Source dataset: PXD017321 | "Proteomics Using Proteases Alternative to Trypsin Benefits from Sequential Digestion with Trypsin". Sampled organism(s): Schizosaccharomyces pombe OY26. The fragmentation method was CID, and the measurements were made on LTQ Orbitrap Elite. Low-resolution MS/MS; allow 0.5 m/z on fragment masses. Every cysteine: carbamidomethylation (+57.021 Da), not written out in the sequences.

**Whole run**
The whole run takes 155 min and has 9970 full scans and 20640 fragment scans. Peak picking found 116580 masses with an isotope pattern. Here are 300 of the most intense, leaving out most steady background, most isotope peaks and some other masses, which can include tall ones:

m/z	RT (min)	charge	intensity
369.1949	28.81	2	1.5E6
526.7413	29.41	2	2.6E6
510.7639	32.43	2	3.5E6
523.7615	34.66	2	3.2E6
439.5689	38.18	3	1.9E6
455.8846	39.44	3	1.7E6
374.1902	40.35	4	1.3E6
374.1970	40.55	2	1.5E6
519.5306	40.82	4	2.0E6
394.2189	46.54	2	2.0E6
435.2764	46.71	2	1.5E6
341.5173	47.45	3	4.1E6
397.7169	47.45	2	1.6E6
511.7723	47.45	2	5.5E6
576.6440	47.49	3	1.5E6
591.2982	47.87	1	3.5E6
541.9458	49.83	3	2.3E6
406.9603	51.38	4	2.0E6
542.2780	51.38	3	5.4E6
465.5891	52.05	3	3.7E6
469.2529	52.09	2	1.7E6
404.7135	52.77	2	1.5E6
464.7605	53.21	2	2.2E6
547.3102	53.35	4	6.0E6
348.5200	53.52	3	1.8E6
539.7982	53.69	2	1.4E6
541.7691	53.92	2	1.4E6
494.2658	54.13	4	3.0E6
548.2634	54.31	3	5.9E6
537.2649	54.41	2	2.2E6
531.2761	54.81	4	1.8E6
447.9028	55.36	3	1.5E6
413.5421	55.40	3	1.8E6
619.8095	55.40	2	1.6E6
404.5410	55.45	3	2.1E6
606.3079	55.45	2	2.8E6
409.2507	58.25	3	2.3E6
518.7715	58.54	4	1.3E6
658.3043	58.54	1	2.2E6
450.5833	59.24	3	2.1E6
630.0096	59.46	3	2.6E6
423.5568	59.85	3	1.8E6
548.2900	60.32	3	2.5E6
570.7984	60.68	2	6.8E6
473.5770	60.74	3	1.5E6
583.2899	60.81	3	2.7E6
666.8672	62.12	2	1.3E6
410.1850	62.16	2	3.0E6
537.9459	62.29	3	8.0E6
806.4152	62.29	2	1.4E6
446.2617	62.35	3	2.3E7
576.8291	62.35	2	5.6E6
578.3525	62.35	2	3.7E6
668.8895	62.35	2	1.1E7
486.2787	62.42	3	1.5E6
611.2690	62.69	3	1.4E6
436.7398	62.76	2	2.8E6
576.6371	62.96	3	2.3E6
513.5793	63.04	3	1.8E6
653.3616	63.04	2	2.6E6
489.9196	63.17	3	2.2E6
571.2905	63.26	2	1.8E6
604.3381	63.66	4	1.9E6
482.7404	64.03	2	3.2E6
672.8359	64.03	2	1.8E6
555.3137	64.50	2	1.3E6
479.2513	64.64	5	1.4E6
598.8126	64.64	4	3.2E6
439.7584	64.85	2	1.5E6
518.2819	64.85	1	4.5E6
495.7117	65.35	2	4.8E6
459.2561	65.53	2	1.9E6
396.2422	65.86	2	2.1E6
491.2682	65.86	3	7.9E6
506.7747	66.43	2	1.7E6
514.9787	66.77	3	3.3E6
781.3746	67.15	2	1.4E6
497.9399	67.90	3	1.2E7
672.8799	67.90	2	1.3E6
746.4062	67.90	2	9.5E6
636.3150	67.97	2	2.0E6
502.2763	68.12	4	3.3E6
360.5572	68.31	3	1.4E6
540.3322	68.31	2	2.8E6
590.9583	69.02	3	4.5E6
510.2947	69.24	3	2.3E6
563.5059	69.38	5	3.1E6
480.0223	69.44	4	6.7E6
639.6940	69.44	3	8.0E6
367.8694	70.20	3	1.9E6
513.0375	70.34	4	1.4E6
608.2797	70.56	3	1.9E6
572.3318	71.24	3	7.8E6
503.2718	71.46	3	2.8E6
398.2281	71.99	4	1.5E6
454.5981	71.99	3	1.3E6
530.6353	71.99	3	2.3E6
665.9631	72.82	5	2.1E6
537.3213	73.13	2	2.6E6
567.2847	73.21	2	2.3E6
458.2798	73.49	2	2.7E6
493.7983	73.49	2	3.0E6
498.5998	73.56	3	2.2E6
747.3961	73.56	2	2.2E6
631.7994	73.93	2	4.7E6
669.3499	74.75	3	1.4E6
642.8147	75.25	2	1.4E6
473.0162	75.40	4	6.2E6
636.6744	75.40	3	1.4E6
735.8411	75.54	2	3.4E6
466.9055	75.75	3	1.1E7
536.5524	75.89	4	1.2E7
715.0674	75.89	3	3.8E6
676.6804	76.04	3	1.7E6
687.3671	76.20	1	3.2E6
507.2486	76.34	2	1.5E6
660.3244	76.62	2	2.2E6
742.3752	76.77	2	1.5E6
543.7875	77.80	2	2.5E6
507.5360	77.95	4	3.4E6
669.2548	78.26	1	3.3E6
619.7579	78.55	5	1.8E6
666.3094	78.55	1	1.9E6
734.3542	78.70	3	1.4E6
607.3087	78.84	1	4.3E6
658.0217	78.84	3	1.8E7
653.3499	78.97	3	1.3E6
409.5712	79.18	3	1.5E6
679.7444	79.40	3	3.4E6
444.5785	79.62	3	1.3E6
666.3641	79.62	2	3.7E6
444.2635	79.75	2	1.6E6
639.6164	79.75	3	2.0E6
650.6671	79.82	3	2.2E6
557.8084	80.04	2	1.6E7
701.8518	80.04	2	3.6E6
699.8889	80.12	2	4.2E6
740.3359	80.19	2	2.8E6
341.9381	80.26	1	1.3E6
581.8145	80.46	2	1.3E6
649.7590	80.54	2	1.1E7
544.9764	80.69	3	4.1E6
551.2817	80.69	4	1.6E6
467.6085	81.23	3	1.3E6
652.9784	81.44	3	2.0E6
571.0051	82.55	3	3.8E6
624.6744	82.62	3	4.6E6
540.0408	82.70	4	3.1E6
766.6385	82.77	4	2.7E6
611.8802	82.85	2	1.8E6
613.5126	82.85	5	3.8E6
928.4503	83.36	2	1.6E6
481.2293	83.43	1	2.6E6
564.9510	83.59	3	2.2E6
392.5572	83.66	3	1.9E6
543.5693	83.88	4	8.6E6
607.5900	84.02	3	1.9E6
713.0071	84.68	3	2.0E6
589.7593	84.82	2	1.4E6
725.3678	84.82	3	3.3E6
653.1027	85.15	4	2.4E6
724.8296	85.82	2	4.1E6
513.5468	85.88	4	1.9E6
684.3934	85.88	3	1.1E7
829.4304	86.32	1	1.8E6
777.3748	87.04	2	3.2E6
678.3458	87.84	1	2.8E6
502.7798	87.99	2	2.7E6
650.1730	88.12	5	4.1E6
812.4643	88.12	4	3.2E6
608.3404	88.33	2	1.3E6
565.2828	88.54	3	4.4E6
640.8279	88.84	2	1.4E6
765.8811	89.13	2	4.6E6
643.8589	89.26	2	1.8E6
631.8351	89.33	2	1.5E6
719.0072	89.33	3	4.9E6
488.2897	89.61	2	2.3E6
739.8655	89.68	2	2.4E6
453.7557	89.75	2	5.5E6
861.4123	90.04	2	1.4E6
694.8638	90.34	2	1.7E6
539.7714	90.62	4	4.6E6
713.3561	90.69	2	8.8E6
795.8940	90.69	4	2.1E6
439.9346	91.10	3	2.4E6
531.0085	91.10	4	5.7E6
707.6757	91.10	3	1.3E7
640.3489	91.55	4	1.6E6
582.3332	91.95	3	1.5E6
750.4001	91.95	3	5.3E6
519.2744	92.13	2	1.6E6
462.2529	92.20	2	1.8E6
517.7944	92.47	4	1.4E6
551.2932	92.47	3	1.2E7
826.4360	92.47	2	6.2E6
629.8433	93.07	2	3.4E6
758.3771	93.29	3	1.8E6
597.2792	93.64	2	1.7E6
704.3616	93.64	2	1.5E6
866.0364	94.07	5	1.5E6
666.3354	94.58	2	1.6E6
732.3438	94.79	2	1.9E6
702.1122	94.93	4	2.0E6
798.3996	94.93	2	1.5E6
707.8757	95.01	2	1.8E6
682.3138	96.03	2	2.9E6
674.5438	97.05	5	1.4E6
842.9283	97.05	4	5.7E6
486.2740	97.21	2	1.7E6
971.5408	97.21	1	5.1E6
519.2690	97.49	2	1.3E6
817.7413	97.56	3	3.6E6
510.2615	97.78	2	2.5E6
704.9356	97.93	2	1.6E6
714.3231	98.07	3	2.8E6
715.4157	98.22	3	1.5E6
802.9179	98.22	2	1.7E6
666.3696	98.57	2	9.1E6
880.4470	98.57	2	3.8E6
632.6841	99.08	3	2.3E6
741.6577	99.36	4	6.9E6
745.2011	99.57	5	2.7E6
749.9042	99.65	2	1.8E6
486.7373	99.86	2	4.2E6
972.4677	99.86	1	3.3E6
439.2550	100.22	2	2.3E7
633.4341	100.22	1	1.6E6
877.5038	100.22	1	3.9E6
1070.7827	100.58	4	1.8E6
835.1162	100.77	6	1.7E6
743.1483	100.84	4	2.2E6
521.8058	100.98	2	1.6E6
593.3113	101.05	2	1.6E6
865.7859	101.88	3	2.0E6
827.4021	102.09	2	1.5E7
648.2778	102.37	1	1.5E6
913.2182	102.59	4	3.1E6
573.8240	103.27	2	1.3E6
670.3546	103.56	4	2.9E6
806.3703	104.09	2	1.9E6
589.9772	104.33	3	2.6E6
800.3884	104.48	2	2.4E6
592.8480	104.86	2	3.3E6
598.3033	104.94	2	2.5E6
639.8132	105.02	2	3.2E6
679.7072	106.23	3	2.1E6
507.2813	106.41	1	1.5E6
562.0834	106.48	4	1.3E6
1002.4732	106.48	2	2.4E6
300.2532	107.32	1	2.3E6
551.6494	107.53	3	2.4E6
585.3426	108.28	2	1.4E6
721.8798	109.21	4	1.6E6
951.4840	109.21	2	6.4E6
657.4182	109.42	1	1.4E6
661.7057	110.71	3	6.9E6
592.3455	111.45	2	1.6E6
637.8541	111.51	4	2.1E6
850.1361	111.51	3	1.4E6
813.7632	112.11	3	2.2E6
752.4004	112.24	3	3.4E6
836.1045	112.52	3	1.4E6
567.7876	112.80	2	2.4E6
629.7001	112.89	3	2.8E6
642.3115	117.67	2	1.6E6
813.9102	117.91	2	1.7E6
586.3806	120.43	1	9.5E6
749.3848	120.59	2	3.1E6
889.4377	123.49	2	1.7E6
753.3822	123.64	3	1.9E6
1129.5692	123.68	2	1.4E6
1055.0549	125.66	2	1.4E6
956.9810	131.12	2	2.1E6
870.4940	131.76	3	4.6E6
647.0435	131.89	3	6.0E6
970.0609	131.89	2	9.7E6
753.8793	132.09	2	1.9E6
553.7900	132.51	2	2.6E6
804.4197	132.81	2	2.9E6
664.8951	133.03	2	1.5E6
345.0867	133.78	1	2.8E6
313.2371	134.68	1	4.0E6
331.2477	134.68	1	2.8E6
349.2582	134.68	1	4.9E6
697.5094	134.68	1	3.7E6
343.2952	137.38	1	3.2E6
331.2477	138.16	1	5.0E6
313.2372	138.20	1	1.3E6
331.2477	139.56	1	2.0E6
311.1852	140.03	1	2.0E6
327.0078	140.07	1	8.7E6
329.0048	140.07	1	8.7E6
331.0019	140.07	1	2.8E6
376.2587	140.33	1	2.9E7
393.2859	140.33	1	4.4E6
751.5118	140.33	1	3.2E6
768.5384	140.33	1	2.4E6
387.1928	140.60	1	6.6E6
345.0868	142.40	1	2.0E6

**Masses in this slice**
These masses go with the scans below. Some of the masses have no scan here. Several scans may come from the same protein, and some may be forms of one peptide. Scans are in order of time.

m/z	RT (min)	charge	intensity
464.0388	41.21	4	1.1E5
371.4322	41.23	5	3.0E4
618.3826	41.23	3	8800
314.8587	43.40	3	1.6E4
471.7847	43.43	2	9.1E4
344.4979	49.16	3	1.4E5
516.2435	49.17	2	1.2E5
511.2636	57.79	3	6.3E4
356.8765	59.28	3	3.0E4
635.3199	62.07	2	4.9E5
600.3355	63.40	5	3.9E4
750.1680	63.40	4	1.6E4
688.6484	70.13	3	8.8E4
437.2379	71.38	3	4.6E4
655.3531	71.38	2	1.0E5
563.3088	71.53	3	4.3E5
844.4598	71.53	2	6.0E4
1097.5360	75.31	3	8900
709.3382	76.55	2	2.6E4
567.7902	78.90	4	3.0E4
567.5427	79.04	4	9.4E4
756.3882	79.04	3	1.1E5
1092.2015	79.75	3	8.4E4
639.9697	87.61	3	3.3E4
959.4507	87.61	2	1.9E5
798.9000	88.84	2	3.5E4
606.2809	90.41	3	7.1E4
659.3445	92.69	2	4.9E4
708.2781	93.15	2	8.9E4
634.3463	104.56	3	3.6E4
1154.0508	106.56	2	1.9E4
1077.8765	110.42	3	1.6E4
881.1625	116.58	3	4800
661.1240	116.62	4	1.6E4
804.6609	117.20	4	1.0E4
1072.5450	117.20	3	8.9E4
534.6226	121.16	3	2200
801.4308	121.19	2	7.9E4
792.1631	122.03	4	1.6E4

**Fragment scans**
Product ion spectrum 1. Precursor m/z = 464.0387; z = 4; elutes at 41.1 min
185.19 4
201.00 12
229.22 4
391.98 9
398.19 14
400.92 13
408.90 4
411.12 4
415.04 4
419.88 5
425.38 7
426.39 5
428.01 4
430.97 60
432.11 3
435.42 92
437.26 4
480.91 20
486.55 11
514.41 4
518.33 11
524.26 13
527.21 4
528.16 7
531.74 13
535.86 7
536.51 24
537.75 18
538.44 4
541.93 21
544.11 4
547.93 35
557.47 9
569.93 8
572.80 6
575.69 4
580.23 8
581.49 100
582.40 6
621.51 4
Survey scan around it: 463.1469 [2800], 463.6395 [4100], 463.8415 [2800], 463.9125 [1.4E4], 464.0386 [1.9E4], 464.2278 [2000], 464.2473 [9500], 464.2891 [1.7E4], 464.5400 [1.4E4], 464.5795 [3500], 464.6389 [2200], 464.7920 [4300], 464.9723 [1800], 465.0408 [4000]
Top hit: DPAISKKLAEIRQKKK (99%)
Source protein: 40 kDa peptidyl-prolyl cis-trans isomerase (wis2, Q11004)
Annotated peaks: a2 at 185.19, y6^2 at 400.92, y12^3 at 486.55, b10-H2O^2 or y13-H2O^3 at 518.33, y13^3 at 524.26, y14^3 at 547.93, y9^2 at 557.47, b15^3 at 569.93, y15^3 at 580.23, y10^2 at 621.51

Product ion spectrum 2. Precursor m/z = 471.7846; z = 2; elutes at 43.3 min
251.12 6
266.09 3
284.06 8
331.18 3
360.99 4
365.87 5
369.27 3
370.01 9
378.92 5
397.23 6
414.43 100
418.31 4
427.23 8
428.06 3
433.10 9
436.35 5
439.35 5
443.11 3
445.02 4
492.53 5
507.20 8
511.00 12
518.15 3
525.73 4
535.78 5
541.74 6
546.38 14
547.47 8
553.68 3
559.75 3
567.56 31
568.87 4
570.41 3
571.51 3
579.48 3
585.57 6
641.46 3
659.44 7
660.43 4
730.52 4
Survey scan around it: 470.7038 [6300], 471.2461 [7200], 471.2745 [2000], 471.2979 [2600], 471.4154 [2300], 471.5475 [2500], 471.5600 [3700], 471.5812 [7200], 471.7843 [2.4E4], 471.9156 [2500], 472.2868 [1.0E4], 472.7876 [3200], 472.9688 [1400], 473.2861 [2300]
Top hit: DPAISKKLA (99%)
Source protein: 40 kDa peptidyl-prolyl cis-trans isomerase (wis2, Q11004)
Annotated peaks: b3-H2O at 266.09, b3 at 284.06, y3 at 331.18, b4 at 397.23, y8^2 at 414.43, b8^2 at 427.23, y5 at 546.38, y6-H2O at 641.46, y6 at 659.44, y6 M+1 at 660.43, y7 at 730.52

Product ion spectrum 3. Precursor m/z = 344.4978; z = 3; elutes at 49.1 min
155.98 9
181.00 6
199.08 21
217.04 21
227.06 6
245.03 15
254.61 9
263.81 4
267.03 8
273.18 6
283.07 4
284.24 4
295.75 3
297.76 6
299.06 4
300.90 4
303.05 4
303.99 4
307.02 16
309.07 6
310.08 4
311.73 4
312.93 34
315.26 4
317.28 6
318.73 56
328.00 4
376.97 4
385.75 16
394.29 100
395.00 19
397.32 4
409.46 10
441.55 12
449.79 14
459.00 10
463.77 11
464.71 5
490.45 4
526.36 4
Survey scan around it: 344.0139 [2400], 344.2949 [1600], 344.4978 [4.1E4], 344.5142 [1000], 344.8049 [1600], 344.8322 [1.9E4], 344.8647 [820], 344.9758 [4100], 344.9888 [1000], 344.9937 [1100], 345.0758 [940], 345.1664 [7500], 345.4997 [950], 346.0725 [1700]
Top hit: DENFELKH (99%)
Source protein: 40 kDa peptidyl-prolyl cis-trans isomerase (wis2, Q11004)
Annotated peaks: y1 at 155.98, y3^2 at 199.08, a2 at 217.04, b2-H2O at 227.06, b2 at 245.03, y6^2 at 394.29, y3 at 397.32, y7-H2O^2 at 449.79, y7^2 at 459.00, y4 at 526.36

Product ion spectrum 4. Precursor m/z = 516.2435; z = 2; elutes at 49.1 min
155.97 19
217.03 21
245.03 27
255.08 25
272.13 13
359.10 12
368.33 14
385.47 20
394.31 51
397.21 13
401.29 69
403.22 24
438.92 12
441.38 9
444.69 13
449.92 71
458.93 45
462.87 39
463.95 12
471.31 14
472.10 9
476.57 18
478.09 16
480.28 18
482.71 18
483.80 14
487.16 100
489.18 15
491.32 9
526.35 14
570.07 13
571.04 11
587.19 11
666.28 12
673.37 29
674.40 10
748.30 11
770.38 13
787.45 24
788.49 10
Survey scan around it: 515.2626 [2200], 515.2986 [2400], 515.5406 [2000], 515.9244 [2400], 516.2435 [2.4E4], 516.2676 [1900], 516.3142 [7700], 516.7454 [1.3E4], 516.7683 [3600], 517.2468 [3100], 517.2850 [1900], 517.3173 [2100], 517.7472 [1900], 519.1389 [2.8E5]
The same neutral mass as scan 3, in a different charge state and at about the same time. Recurring here: scan 3's b2, y1, y3, y4, y6^2 and y7^2.
Top hit: DENFELKH (99%)
Source protein: 40 kDa peptidyl-prolyl cis-trans isomerase (wis2, Q11004)
Annotated peaks: y1 at 155.97, a2 at 217.03, b2 at 245.03, b3 at 359.10, y6^2 at 394.31, y3 at 397.21, y7-H2O^2 at 449.92, y7^2 at 458.93, b4-NH3 at 489.18, y4 at 526.35, y5 at 673.37, y5 M+1 at 674.40, b6 at 748.30, y6-NH3 at 770.38, y6 at 787.45, y6 M+1 at 788.49

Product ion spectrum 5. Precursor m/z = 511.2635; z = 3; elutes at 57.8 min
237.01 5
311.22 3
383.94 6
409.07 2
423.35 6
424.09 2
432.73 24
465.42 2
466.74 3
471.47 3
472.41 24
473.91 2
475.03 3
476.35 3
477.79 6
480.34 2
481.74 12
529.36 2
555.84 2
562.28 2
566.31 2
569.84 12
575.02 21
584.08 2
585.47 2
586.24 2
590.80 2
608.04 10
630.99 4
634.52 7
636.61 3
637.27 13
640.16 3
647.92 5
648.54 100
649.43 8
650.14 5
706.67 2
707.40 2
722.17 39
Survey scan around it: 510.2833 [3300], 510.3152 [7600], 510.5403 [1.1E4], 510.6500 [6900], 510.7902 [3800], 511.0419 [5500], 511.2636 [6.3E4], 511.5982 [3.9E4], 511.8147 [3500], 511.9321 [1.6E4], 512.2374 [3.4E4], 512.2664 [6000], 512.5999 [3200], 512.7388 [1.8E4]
Top hit: DRHVINREQFFA (99%)
Source protein: ERO1-like protein 1 (ero11, O74401)
Annotated peaks: y2 at 237.01, b3 at 409.07, b10^3 at 432.73, b11^3 at 481.74, y9^2 at 562.28, b9^2 at 575.02, y10^2 at 630.99, b10^2 at 648.54, b11^2 at 722.17

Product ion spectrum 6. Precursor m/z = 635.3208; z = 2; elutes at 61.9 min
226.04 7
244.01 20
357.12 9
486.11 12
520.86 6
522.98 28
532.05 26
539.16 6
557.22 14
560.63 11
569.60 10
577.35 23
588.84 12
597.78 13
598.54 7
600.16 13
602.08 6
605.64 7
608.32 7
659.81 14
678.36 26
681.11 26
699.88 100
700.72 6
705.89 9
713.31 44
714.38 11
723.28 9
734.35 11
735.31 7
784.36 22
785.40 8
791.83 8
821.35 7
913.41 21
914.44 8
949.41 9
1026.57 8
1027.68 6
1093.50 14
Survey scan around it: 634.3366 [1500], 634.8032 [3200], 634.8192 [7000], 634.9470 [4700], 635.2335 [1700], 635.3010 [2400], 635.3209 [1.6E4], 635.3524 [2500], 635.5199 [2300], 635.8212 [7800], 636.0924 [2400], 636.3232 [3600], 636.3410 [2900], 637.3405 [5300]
Top hit: DQIEAPKPDVTG (99%)
Source protein: 40 kDa peptidyl-prolyl cis-trans isomerase (wis2, Q11004)
Annotated peaks: b2-H2O at 226.04, b2 at 244.01, b3 at 357.12, b4 at 486.11, b5-H2O at 539.16, b5 at 557.22, b11^2 at 597.78, y7 at 713.31, y7 M+1 at 714.38, y8 at 784.36, y8 M+1 at 785.40, y9 at 913.41, y9 M+1 at 914.44, y10 at 1026.57, y10 M+1 at 1027.68, b10 at 1093.50

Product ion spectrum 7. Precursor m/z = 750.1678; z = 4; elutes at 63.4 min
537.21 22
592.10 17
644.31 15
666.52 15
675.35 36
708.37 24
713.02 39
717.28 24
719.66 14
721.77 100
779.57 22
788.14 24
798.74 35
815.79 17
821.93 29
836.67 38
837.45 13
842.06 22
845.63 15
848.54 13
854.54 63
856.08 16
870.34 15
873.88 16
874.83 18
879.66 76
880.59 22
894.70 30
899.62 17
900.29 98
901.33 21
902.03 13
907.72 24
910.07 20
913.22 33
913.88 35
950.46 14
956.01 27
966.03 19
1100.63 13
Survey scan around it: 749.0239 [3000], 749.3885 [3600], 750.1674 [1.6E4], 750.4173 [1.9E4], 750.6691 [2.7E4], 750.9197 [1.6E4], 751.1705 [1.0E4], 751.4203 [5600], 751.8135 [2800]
Top hit: DGKHVVFGKVIQGKSTVRTIENLETKN (98%)
Source protein: 40 kDa peptidyl-prolyl cis-trans isomerase (wis2, Q11004)
Annotated peaks: b5 at 537.21, b23^3 or y15-H2O^2 at 836.67, y15^2 at 845.63, y23^3 at 854.54, b24^3 at 879.66, b25^3 at 913.22, y17^2 at 966.03

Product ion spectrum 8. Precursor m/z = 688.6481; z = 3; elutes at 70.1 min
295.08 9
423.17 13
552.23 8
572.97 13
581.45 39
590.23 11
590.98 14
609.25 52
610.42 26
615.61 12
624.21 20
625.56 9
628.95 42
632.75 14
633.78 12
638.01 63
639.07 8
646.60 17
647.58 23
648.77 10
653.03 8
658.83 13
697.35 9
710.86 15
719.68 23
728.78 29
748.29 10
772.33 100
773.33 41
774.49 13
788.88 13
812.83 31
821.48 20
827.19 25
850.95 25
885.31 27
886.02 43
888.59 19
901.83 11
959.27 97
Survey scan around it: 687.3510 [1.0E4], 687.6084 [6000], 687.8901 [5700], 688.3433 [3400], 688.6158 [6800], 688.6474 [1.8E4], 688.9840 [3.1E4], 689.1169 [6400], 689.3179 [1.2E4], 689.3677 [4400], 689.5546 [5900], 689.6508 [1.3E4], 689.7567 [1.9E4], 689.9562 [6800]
Top hit: DFTRGNGTGGESIYGEKFE (99%)
Source protein: 40 kDa peptidyl-prolyl cis-trans isomerase (wis2, Q11004)
Annotated peaks: y2 at 295.08, y3 at 423.17, y4 at 552.23, b12-H2O^2 at 581.45, b12^2 at 590.23, y5 at 609.25, y5 M+1 at 610.42, b13-H2O^2 at 638.01, y12^2 at 658.83, b14^2 at 728.78, b7 at 748.29, y6 at 772.33, y6 M+1 at 773.33, b16^2 at 821.48, y16^2 at 850.95, y7 at 885.31, y17^2 at 901.83, b18^2 at 959.27

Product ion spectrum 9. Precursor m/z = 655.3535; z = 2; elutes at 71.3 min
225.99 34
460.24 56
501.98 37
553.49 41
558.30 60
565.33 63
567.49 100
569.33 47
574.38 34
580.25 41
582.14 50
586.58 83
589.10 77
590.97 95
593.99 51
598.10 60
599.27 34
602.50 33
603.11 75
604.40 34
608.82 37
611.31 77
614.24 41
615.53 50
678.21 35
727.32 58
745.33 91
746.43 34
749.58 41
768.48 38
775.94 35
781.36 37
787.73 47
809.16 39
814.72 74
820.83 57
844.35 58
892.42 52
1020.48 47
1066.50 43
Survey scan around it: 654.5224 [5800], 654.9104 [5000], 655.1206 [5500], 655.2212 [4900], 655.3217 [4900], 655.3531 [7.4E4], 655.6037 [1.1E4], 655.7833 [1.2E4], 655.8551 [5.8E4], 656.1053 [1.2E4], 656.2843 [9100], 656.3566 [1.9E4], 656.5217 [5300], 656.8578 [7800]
Top hit: DKSETAIFKIAS (99%)
Source protein: 40 kDa peptidyl-prolyl cis-trans isomerase (wis2, Q11004)
Annotated peaks: b4 at 460.24, y5 at 565.33, y11^2 at 598.10, b6-H2O at 614.24, b7-H2O at 727.32, b7 at 745.33, b7 M+1 at 746.43, y7 at 749.58, b8 at 892.42, b9 at 1020.48, y10 at 1066.50

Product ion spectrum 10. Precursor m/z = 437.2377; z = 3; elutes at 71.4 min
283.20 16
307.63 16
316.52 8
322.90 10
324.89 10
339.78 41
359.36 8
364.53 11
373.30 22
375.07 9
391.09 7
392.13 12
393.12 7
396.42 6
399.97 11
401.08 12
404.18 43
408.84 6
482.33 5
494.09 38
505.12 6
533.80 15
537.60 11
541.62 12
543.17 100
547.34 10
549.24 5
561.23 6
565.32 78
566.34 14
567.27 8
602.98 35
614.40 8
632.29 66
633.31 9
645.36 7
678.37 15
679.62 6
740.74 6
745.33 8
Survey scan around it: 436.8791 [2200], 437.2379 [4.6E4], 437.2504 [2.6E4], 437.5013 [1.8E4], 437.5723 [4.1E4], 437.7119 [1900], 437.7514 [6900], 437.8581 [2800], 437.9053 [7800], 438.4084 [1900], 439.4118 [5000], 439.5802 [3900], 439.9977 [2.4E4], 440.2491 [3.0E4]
Top hit: DKSETAIFKIAS (99%)
Source protein: 40 kDa peptidyl-prolyl cis-trans isomerase (wis2, Q11004)
Annotated peaks: y5^2 at 283.20, b6-H2O^2 at 307.63, b6^2 at 316.52, y6^2 at 339.78, b7^2 at 373.30, y7^2 at 375.07, y10^2 at 533.80, b5-H2O at 543.17, y5-H2O at 547.34, b5 at 561.23, y5 at 565.32, y5 M+1 at 566.34, b11^2 at 602.98, b6 at 632.29, b6 M+1 at 633.31, y6 at 678.37, b7 at 745.33

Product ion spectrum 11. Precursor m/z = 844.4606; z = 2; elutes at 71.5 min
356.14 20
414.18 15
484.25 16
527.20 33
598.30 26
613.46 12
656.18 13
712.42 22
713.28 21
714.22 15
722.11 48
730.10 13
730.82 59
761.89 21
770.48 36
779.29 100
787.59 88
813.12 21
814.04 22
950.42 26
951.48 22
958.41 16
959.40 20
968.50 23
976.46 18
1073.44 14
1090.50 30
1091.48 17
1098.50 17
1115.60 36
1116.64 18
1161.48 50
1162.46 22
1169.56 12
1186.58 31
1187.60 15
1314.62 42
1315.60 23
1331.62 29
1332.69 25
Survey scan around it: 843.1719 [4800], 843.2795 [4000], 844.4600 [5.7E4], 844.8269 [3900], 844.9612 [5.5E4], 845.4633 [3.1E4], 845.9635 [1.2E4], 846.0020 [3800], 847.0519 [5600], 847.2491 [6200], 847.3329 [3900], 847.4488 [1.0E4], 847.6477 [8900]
Top hit: DLKGIANKQFAQQNL (99%)
Source protein: 40 kDa peptidyl-prolyl cis-trans isomerase (wis2, Q11004)
Annotated peaks: y3-H2O at 356.14, b4 at 414.18, y4-H2O at 484.25, b5 at 527.20, b6 at 598.30, b7 at 712.42, b13^2 at 722.11, y13^2 at 730.82, b9-H2O at 950.42, y8-H2O at 958.41, y8-NH3 at 959.40, b9 at 968.50, y8 at 976.46, y9-NH3 at 1073.44, y9 at 1090.50, y9 M+1 at 1091.48, b10-NH3 at 1098.50, b10 at 1115.60, b10 M+1 at 1116.64, y10 at 1161.48, y10 M+1 at 1162.46, b11-NH3 at 1169.56, b11 at 1186.58, b11 M+1 at 1187.60, b12 at 1314.62, b12 M+1 at 1315.60, y12 at 1331.62, y12 M+1 at 1332.69

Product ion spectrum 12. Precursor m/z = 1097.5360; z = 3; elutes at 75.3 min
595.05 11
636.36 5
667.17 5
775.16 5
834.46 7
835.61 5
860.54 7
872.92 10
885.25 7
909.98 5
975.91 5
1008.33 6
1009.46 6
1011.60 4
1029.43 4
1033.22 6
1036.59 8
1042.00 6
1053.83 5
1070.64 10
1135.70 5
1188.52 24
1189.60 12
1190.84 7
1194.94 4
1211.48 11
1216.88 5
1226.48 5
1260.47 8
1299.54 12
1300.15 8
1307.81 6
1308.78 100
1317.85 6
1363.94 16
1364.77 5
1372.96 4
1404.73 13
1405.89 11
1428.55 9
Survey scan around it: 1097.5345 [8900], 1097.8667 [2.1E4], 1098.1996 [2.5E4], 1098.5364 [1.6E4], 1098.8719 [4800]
Top hit: [+42.0106]-M[+15.9949]QTEQPPKESQTENTVSEPQEKALRTVF (60%)
Source protein: Eukaryotic translation initiation factor 4E-1 (tif451, P78954), if the peptide is right
Annotated peaks: y10^2 at 595.05, y7 at 834.46, y10 at 1188.52, y10 M+1 at 1189.60, y21^2 at 1211.48, y11 at 1317.85, y12 at 1404.73, y12 M+1 at 1405.89

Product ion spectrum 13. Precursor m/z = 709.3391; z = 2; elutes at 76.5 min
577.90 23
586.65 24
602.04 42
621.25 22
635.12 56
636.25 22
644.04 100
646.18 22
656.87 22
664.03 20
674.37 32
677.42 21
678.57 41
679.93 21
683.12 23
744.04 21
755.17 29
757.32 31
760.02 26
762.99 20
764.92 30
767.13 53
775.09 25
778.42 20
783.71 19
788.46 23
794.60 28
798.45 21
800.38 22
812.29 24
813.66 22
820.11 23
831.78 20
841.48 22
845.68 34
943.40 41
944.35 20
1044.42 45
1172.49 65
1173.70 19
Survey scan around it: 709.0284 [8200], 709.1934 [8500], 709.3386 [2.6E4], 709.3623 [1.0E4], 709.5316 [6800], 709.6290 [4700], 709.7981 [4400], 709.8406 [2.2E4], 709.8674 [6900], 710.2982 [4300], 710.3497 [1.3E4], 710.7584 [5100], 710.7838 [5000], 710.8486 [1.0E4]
Top hit: DVEEQRWTQNL (99%)
Source protein: ERO1-like protein 1 (ero11, O74401)
Annotated peaks: b10^2 at 644.04, b6 at 757.32, y6-NH3 at 800.38, b7 at 943.40, b7 M+1 at 944.35, b8 at 1044.42, b9 at 1172.49

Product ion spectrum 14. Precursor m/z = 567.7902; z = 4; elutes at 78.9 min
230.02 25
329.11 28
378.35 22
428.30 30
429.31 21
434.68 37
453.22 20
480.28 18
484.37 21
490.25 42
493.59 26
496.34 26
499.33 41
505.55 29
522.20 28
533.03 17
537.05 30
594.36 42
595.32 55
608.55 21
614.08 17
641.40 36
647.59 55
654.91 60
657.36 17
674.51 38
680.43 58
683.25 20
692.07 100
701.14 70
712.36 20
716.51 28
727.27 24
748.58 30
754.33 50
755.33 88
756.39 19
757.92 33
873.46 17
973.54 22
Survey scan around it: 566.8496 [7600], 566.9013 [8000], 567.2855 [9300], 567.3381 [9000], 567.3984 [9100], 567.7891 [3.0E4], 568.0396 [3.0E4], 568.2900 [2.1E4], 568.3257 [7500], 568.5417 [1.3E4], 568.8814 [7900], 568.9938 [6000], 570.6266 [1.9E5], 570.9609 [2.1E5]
Top hit: DNVVPKTVKNFASLCN[+0.9840]GFEK (85%)
Source protein: 40 kDa peptidyl-prolyl cis-trans isomerase (wis2, Q11004)
Annotated peaks: b2 at 230.02, b3 at 329.11, b4 at 428.30, y7^2 at 434.68, y4 at 480.28, b14^3 or y13^3 at 505.55, y5 at 595.32, y17^3 at 647.59, b12^2 at 657.36, y18^3 at 680.43, b13-H2O^2 at 692.07, b13^2 at 701.14, b14-H2O^2 at 748.58, b7 at 754.33, y6 at 755.33, y6 M+1 at 756.39, y13^2 or b14^2 at 757.92

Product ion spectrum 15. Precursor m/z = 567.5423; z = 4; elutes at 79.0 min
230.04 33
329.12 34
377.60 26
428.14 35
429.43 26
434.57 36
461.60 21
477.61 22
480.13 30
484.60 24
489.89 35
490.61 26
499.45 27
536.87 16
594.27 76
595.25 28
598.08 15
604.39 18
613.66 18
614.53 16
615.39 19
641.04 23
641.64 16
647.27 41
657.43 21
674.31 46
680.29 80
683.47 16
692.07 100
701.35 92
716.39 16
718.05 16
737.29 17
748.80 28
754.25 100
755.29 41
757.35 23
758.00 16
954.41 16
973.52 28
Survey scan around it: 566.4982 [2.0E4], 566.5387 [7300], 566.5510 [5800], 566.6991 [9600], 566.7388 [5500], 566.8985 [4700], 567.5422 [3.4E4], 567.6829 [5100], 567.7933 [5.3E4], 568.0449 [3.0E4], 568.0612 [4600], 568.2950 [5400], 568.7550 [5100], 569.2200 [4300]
Compared with scan 14, the neutral mass is about 0.99 Da lighter. Recurring here: that scan's b2, b3, b4, b12^2, b13^2, y4, y17^3 and y18^3.
Top hit: DNVVPKTVKNFASLCNGFEK (99%)
Source protein: 40 kDa peptidyl-prolyl cis-trans isomerase (wis2, Q11004)
Annotated peaks: b2 at 230.04, b3 at 329.12, b7^2 or y6^2 at 377.60, b4 at 428.14, y8^2 at 477.61, y4 at 480.13, y5 at 594.27, y5 M+1 at 595.25, y17^3 at 647.27, b12^2 at 657.43, y18^3 at 680.29, b13^2 at 701.35, y19^3 at 718.05, b7-NH3 or y6-NH3 at 737.29, y6 at 754.25, y6 M+1 at 755.29, y13^2 or b14^2 at 757.35, y8 at 954.41

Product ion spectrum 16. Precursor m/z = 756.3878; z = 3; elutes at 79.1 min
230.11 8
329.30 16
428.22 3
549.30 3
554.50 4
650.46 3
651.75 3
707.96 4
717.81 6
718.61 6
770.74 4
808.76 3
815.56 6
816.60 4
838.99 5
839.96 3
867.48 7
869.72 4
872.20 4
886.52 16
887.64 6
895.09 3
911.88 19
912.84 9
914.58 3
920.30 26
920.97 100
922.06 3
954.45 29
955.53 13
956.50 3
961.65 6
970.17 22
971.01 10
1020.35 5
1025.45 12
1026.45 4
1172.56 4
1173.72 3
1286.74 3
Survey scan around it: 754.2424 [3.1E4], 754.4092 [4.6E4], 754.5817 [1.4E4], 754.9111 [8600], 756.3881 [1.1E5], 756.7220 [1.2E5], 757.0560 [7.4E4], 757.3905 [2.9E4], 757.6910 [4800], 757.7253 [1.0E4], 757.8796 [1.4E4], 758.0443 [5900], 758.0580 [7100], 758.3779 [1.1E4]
The same neutral mass as scan 15, at another charge and at about the same time. Shared peaks include that scan's b2, b3, b4 and y8.
Top hit: DNVVPKTVKNFASLCNGFEK (99%)
Source protein: 40 kDa peptidyl-prolyl cis-trans isomerase (wis2, Q11004)
Annotated peaks: b2 at 230.11, b3 at 329.30, b4 at 428.22, y7 at 867.48, y15^2 at 872.20, y16-H2O^2 or y16-NH3^2 at 911.88, y16^2 at 920.97, y8 at 954.45, y8 M+1 at 955.53, y17^2 at 970.17, y9 at 1025.45, y9 M+1 at 1026.45, y10 at 1172.56, y10 M+1 at 1173.72, y11 at 1286.74

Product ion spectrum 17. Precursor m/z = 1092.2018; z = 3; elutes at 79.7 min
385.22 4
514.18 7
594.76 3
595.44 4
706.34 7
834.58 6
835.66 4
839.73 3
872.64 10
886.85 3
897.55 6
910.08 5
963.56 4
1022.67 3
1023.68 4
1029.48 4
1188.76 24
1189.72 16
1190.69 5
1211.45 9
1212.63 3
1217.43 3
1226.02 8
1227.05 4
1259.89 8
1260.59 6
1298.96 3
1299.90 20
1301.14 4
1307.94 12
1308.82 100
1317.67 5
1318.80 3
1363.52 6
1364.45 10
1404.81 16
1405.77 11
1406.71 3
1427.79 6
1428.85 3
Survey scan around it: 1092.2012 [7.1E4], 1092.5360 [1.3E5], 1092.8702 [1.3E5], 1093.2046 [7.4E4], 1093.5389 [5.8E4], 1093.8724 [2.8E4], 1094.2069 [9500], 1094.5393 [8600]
Top hit: [+42.0106]-MQTEQPPKESQTENTVSEPQEKALRTVF (90%)
Source protein: Eukaryotic translation initiation factor 4E-1 (tif451, P78954)
Annotated peaks: b3-H2O at 385.22, b4-H2O at 514.18, y6 at 706.34, y7 at 834.58, y7 M+1 at 835.66, y23^3 at 872.64, y8 at 963.56, y10 at 1188.76, y10 M+1 at 1189.72, y21^2 at 1211.45, y22^2 at 1259.89, y23^2 at 1307.94, y11 at 1317.67, y11 M+1 at 1318.80, y12 at 1404.81, y12 M+1 at 1405.77, b12 at 1427.79, b12 M+1 at 1428.85

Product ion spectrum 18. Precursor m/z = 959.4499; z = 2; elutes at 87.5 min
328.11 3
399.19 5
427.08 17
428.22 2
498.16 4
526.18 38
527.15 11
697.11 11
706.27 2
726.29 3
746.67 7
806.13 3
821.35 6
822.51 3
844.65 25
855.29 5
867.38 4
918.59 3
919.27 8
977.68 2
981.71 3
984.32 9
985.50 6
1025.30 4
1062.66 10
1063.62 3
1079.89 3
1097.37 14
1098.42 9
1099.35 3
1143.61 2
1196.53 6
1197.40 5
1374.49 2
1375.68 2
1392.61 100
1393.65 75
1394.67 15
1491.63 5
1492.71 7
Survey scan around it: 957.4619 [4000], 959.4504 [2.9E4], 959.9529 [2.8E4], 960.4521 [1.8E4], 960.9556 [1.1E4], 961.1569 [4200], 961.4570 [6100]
Top hit: DDPVVPVVIEECGTCTK (99%)
Source protein: 40 kDa peptidyl-prolyl cis-trans isomerase (wis2, Q11004)
Annotated peaks: b3 at 328.11, a4 at 399.19, b4 at 427.08, b4 M+1 at 428.22, a5 at 498.16, b5 at 526.18, b5 M+1 at 527.15, y12^2 at 697.11, y6 at 726.29, b8 at 821.35, b8 M+1 at 822.51, y15^2 at 844.65, y7 at 855.29, y8 at 984.32, y8 M+1 at 985.50, y9 at 1097.37, y9 M+1 at 1098.42, y10 at 1196.53, y10 M+1 at 1197.40, y12-H2O at 1374.49, y12-H2O M+1 at 1375.68, y12 at 1392.61, y12 M+1 at 1393.65, y13 at 1491.63, b14-H2O at 1492.71

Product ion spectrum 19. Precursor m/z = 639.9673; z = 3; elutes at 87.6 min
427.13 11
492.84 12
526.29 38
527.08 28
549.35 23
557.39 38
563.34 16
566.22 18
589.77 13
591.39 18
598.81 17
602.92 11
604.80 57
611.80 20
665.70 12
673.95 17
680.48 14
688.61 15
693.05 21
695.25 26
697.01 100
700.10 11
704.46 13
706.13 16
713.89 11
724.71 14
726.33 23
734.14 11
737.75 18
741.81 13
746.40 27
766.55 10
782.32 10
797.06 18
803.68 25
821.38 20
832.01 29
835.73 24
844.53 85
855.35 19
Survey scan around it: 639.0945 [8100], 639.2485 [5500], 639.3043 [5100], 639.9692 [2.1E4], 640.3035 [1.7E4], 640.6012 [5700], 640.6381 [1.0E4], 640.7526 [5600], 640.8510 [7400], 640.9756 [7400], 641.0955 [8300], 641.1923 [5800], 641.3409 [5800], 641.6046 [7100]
The same neutral mass as scan 18, at another charge and at about the same time. Recurring here: scan 18's b4, b5, b8, y6, y7, y12^2 and y15^2.
Top hit: DDPVVPVVIEECGTCTK (99%)
Source protein: 40 kDa peptidyl-prolyl cis-trans isomerase (wis2, Q11004)
Annotated peaks: b4 at 427.13, y8^2 at 492.84, b5 at 526.29, y9^2 at 549.35, y5 at 566.22, y10^2 at 598.81, y12^2 at 697.01, y6 at 726.33, y13^2 at 746.40, b8 at 821.38, y15^2 at 844.53, y7 at 855.35

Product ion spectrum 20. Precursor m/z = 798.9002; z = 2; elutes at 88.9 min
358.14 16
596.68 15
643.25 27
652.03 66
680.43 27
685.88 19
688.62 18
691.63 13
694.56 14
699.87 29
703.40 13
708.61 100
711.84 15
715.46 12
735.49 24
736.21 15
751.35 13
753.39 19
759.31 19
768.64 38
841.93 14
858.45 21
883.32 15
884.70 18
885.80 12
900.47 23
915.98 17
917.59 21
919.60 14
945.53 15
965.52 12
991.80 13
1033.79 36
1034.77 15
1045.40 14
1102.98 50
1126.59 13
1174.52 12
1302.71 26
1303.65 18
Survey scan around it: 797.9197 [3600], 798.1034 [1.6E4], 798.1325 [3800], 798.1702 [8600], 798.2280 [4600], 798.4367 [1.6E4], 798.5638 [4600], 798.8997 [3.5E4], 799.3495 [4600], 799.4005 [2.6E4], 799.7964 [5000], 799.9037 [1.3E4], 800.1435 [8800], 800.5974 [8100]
Top hit: DELLNQGFKEQIY (99%)
Source protein: ATP-dependent RNA helicase fal1 (tif412, Q10055)
Annotated peaks: b3 at 358.14, b11^2 at 652.03, y5 at 680.43, b12^2 at 708.61, b7-NH3 at 753.39, y7 at 884.70, y7 M+1 at 885.80, b8-NH3 at 900.47, b8 at 917.59, b9 at 1045.40, y9 at 1126.59, b10 at 1174.52, b11 at 1302.71, b11 M+1 at 1303.65

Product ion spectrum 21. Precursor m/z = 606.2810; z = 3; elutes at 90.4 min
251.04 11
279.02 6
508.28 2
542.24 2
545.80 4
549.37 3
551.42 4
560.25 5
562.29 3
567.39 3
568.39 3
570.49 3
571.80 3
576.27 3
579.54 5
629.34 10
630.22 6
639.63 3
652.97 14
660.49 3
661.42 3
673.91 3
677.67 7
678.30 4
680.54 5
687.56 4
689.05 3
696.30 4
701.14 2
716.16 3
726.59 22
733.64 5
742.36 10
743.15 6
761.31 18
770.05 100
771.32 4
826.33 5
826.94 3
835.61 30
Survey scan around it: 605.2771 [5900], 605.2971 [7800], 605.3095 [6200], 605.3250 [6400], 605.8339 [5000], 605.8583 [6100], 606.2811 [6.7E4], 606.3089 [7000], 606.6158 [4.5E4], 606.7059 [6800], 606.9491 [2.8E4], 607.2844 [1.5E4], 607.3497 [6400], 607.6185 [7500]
Top hit: DYSFFREGVRPEWE (99%)
Source protein: Eukaryotic translation initiation factor 4E-1 (tif451, P78954)
Annotated peaks: a2 at 251.04, b2 at 279.02, y4 at 560.25, b10^2 at 629.34, y10^2 at 652.97, y5 at 716.16, y11^2 at 726.59, b12^2 at 742.36, y12-NH3^2 or y12-H2O^2 at 761.31, y12^2 at 770.05, b13^2 at 835.61

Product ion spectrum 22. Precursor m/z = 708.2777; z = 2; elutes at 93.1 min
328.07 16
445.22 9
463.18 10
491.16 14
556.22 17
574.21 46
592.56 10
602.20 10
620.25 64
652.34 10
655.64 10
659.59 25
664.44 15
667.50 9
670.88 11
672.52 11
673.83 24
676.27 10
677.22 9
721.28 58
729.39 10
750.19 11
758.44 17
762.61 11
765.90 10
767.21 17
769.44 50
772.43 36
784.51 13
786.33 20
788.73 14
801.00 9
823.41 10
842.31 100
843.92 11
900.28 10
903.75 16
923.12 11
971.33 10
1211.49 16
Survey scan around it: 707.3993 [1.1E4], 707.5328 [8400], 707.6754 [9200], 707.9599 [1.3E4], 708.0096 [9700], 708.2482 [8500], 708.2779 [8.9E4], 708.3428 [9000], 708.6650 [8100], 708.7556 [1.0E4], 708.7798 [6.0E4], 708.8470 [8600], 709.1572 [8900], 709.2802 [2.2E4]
Top hit: DSLEEFPDDYEG (90%)
Source protein: 40 kDa peptidyl-prolyl cis-trans isomerase (wis2, Q11004)
Annotated peaks: b4 at 445.22, b5-H2O at 556.22, b5 at 574.21, b6 at 721.28, y7 at 842.31, y8 at 971.33, b10 at 1211.49

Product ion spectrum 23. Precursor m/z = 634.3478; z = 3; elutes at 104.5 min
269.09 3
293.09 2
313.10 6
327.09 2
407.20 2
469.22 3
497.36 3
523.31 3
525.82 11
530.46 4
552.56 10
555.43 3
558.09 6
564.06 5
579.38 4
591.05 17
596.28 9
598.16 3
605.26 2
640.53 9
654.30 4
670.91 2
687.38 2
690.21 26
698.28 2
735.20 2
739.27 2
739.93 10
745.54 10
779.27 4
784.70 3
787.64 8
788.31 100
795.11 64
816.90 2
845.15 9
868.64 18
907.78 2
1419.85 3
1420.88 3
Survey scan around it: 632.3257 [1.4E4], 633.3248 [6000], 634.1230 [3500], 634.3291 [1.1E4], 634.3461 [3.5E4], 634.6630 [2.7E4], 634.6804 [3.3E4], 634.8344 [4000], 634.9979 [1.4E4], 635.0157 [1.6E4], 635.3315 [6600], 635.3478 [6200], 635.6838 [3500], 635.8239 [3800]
Top hit: DPNPVVVANAVRSLAEIH (99%)
Source protein: AP-1 complex subunit beta-1 (apl2, O43079)
Annotated peaks: y2 at 269.09, b3 at 327.09, y4 at 469.22, b5 at 523.31, y15^3 at 525.82, y10^2 at 555.43, y11^2 at 591.05, y17^3 at 596.28, y12^2 at 640.53, y13^2 at 690.21, y14^2 at 739.93, y15^2 at 788.31, b16^2 at 816.90, y16^2 at 845.15

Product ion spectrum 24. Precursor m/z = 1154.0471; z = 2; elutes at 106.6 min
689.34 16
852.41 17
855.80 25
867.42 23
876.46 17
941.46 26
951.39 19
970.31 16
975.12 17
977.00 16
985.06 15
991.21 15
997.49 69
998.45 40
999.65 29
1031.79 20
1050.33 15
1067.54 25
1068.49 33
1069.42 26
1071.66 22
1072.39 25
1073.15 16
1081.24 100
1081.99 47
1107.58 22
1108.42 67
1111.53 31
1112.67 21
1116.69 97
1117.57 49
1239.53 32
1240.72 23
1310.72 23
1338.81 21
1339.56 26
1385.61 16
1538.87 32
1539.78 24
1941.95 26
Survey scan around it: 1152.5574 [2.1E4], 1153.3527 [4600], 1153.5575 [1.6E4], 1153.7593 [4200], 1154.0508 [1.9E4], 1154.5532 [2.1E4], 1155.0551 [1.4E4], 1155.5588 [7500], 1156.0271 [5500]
Top hit: DEYVYVSLVQNPERFTGYAG (90%)
Source protein: ERO1-like protein 1 (ero11, O74401)
Annotated peaks: a8 at 941.46, b8-H2O at 951.39, y9 at 997.49, y9 M+1 at 998.45, b9-H2O at 1050.33, b9 at 1068.49, b9 M+1 at 1069.42, b18^2 at 1081.24, y10 at 1111.53, y10 M+1 at 1112.67, b19^2 at 1116.69, y11 at 1239.53, y11 M+1 at 1240.72, b11 at 1310.72, y12 at 1338.81, y14 at 1538.87, y14 M+1 at 1539.78

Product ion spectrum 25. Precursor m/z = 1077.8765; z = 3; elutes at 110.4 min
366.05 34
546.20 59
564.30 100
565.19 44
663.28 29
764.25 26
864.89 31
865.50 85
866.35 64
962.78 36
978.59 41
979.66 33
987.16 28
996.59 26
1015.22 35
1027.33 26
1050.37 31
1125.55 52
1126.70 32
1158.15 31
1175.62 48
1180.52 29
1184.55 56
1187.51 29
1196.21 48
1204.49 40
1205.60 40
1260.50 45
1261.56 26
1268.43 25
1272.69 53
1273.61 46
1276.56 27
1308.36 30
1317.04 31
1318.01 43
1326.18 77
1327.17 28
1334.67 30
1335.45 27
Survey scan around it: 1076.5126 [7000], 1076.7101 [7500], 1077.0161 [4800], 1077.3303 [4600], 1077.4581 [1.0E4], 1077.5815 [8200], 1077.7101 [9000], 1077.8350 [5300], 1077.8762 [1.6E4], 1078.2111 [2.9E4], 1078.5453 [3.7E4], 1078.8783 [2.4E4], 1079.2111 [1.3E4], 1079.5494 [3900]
Top hit: DKPFLLSM[+15.9949]ANAGPNTNGSQFFITTVPTPHL (90%)
Source protein: 40 kDa peptidyl-prolyl cis-trans isomerase (wis2, Q11004)
Annotated peaks: y5 at 564.30, y5 M+1 at 565.19, y6 at 663.28, y8 at 865.50, y9 at 978.59, y9 M+1 at 979.66, y20^2 at 1050.37, y10 at 1125.55, y10 M+1 at 1126.70, b22^2 at 1184.55, b11-NH3 at 1187.51, b11 at 1204.49, y11 at 1272.69, y11 M+1 at 1273.61, b24-NH3^2 or b24-H2O^2 at 1276.56, b25^2 at 1334.67

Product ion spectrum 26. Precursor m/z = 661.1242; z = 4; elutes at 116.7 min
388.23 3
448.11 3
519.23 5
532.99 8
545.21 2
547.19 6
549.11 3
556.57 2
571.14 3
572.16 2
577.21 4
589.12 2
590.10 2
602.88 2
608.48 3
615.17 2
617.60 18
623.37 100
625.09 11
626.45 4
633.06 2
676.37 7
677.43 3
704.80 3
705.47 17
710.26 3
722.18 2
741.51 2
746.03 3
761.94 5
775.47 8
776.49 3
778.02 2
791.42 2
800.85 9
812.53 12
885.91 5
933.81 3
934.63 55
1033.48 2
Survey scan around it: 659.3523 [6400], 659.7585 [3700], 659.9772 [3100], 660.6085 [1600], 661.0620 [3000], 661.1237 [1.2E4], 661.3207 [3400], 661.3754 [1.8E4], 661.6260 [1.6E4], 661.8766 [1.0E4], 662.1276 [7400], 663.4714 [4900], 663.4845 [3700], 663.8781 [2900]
Top hit: DQYAVVVPFTLPGDIVKAKLHFLA (90%)
Source protein: tRNA (uracil(54)-C(5))-methyltransferase (SPAC4G8.07c, Q09833)
Annotated peaks: b5 at 577.21, b11^2 or y17-NH3^3 at 617.60, y17^3 at 623.37, b6 at 676.37, b6 M+1 at 677.43, b7 at 775.47, b7 M+1 at 776.49

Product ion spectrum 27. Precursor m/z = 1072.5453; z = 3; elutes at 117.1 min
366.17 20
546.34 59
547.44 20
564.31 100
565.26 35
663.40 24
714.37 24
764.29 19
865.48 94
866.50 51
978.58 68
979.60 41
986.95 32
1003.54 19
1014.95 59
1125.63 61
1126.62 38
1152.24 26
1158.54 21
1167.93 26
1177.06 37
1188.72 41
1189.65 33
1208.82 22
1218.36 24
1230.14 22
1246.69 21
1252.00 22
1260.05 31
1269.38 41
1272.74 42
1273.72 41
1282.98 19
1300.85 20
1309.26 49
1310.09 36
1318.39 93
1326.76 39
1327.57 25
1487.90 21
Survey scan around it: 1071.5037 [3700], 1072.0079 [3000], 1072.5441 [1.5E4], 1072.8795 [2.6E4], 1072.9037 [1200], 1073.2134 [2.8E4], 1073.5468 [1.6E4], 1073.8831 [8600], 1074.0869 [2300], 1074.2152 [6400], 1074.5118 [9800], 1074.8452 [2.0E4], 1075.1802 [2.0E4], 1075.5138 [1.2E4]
Relative to scan 25, this peptide measures about 15.99 Da lighter. The peaks in common include scan 25's y5, y6, y8, y9, y10 and y11. Shifted by that mass, divided by the ion's charge: scan 25's b11 to 1188.72, b25^2 to 1326.76.
Top hit: DKPFLLSMANAGPNTNGSQFFITTVPTPHL (90%)
Source protein: 40 kDa peptidyl-prolyl cis-trans isomerase (wis2, Q11004)
Annotated peaks: y3 at 366.17, y5-H2O at 546.34, y5-H2O M+1 at 547.44, y5 at 564.31, y5 M+1 at 565.26, y6 at 663.40, b6 at 714.37, y7 at 764.29, y8 at 865.48, y8 M+1 at 866.50, y9 at 978.58, y9 M+1 at 979.60, b9 at 1003.54, y19^2 at 1014.95, y10 at 1125.63, y10 M+1 at 1126.62, b11 at 1188.72, b11 M+1 at 1189.65, y24^2 at 1252.00, y11 at 1272.74, y11 M+1 at 1273.72, b25^2 at 1326.76, y13 at 1487.90

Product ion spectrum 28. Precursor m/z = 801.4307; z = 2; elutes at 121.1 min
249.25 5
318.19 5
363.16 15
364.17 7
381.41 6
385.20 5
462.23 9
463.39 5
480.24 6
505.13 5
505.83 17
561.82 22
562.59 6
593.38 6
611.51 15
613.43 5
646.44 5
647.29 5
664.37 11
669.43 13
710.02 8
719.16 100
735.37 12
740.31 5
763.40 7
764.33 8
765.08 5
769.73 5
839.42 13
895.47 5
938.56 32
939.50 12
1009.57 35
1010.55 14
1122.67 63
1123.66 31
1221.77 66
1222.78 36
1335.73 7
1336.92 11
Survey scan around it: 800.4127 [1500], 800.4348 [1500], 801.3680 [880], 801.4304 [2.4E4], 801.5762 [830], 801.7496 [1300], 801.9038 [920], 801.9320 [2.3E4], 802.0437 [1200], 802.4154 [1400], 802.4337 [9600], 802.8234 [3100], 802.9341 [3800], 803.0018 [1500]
Top hit: DLRPEEVVALVNTF (99%)
Source protein: ERO1-like protein 1 (ero11, O74401)
Annotated peaks: y2-H2O at 249.25, y3-H2O at 363.16, y3 at 381.41, b3 at 385.20, y4-H2O at 462.23, y4 at 480.24, b10^2 at 561.82, b11^2 or b5 at 611.51, y6-H2O at 646.44, y6-NH3 at 647.29, y6 at 664.37, b13-H2O^2 at 710.02, b13^2 at 719.16, b6 at 740.31, y7 at 763.40, b7 at 839.42, b8 at 938.56, b8 M+1 at 939.50, b9 at 1009.57, b9 M+1 at 1010.55, b10 at 1122.67, b10 M+1 at 1123.66, b11 at 1221.77, b11 M+1 at 1222.78, b12 at 1335.73

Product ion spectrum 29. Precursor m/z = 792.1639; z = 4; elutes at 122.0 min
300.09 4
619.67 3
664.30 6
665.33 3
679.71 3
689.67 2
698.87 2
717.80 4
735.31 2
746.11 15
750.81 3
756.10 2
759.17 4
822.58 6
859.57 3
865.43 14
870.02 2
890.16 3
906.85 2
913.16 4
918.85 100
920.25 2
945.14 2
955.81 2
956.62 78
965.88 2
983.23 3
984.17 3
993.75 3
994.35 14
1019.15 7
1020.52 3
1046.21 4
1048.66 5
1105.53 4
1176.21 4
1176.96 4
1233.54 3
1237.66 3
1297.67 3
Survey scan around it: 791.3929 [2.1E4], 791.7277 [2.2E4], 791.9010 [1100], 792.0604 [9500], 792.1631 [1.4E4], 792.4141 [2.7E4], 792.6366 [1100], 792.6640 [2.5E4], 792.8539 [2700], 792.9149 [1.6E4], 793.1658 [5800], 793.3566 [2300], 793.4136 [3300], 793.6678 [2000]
Top hit: DALLCEITTLASVYHKLPESFIGQGKFGA (90%)
Source protein: AP-1 complex subunit beta-1 (apl2, O43079)
Annotated peaks: b3 at 300.09, y7 at 664.30, y7 M+1 at 665.33, y24^3 at 865.43, y16^2 at 890.16, y25^3 at 918.85, y18^2 at 983.23, y10-NH3 or y27^3 at 994.35, y22^2 at 1176.21, y12 at 1237.66

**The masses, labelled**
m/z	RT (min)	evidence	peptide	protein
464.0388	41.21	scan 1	DPAISKKLAEIRQKKK	wis2
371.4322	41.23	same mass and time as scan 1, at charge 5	DPAISKKLAEIRQKKK	wis2
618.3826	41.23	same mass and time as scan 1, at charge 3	DPAISKKLAEIRQKKK	wis2
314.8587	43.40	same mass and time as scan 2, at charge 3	DPAISKKLA	wis2
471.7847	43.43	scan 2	DPAISKKLA	wis2
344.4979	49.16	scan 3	DENFELKH	wis2
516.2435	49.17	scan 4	DENFELKH	wis2
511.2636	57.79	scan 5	DRHVINREQFFA	ero11
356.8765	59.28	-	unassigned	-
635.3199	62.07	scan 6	DQIEAPKPDVTG	wis2
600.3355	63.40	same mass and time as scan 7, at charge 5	DGKHVVFGKVIQGKSTVRTIENLETKN	wis2
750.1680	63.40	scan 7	DGKHVVFGKVIQGKSTVRTIENLETKN	wis2
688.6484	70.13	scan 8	DFTRGNGTGGESIYGEKFE	wis2
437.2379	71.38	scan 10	DKSETAIFKIAS	wis2
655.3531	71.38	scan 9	DKSETAIFKIAS	wis2
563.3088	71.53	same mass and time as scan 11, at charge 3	DLKGIANKQFAQQNL	wis2
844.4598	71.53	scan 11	DLKGIANKQFAQQNL	wis2
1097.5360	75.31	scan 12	[+42.0106]-M[+15.9949]QTEQPPKESQTENTVSEPQEKALRTVF (uncertain)	tif451, if the peptide is right
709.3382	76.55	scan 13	DVEEQRWTQNL	ero11
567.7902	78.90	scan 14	DNVVPKTVKNFASLCN[+0.9840]GFEK	wis2
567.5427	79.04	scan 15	DNVVPKTVKNFASLCNGFEK	wis2
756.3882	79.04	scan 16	DNVVPKTVKNFASLCNGFEK	wis2
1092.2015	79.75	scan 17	[+42.0106]-MQTEQPPKESQTENTVSEPQEKALRTVF	tif451
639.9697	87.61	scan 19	DDPVVPVVIEECGTCTK	wis2
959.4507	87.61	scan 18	DDPVVPVVIEECGTCTK	wis2
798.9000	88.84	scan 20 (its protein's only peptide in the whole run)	DELLNQGFKEQIY	tif412 (rests on one peptide)
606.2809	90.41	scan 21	DYSFFREGVRPEWE	tif451
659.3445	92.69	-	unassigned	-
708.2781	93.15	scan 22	DSLEEFPDDYEG	wis2
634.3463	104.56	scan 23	DPNPVVVANAVRSLAEIH	apl2
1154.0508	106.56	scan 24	DEYVYVSLVQNPERFTGYAG	ero11
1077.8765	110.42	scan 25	DKPFLLSM[+15.9949]ANAGPNTNGSQFFITTVPTPHL	wis2
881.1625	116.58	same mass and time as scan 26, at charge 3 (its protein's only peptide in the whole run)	DQYAVVVPFTLPGDIVKAKLHFLA	SPAC4G8.07c (rests on one peptide)
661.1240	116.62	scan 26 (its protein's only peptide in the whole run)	DQYAVVVPFTLPGDIVKAKLHFLA	SPAC4G8.07c (rests on one peptide)
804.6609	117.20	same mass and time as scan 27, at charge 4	DKPFLLSMANAGPNTNGSQFFITTVPTPHL	wis2
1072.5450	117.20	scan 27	DKPFLLSMANAGPNTNGSQFFITTVPTPHL	wis2
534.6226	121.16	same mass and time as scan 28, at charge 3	DLRPEEVVALVNTF	ero11
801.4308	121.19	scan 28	DLRPEEVVALVNTF	ero11
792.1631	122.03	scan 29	DALLCEITTLASVYHKLPESFIGQGKFGA	apl2

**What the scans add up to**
- Scans 1, 2, 3, 4, 6, 7, 8, 9, 10, 11, 14, 15, 16, 18, 19, 22, 25 and 27: 12 peptides of 40 kDa peptidyl-prolyl cis-trans isomerase (wis2, Q11004). These scans cover residues 25-44, 69-220 and 326-341 of its 356 residues.
- Scans 5, 13, 24 and 28: 4 peptides of ERO1-like protein 1 (ero11, O74401). These scans cover residues 134-153, 239-249, 320-331 and 388-401 of its 467 residues.
- Scans 17 and 21: 2 peptides of Eukaryotic translation initiation factor 4E-1 (tif451, P78954). These scans cover residues 1-28 and 92-105 of its 218 residues. Scan 12 may belong here too.
- Scans 23 and 29: 2 peptides of AP-1 complex subunit beta-1 (apl2, O43079). These scans cover residues 175-192 and 564-592 of its 683 residues.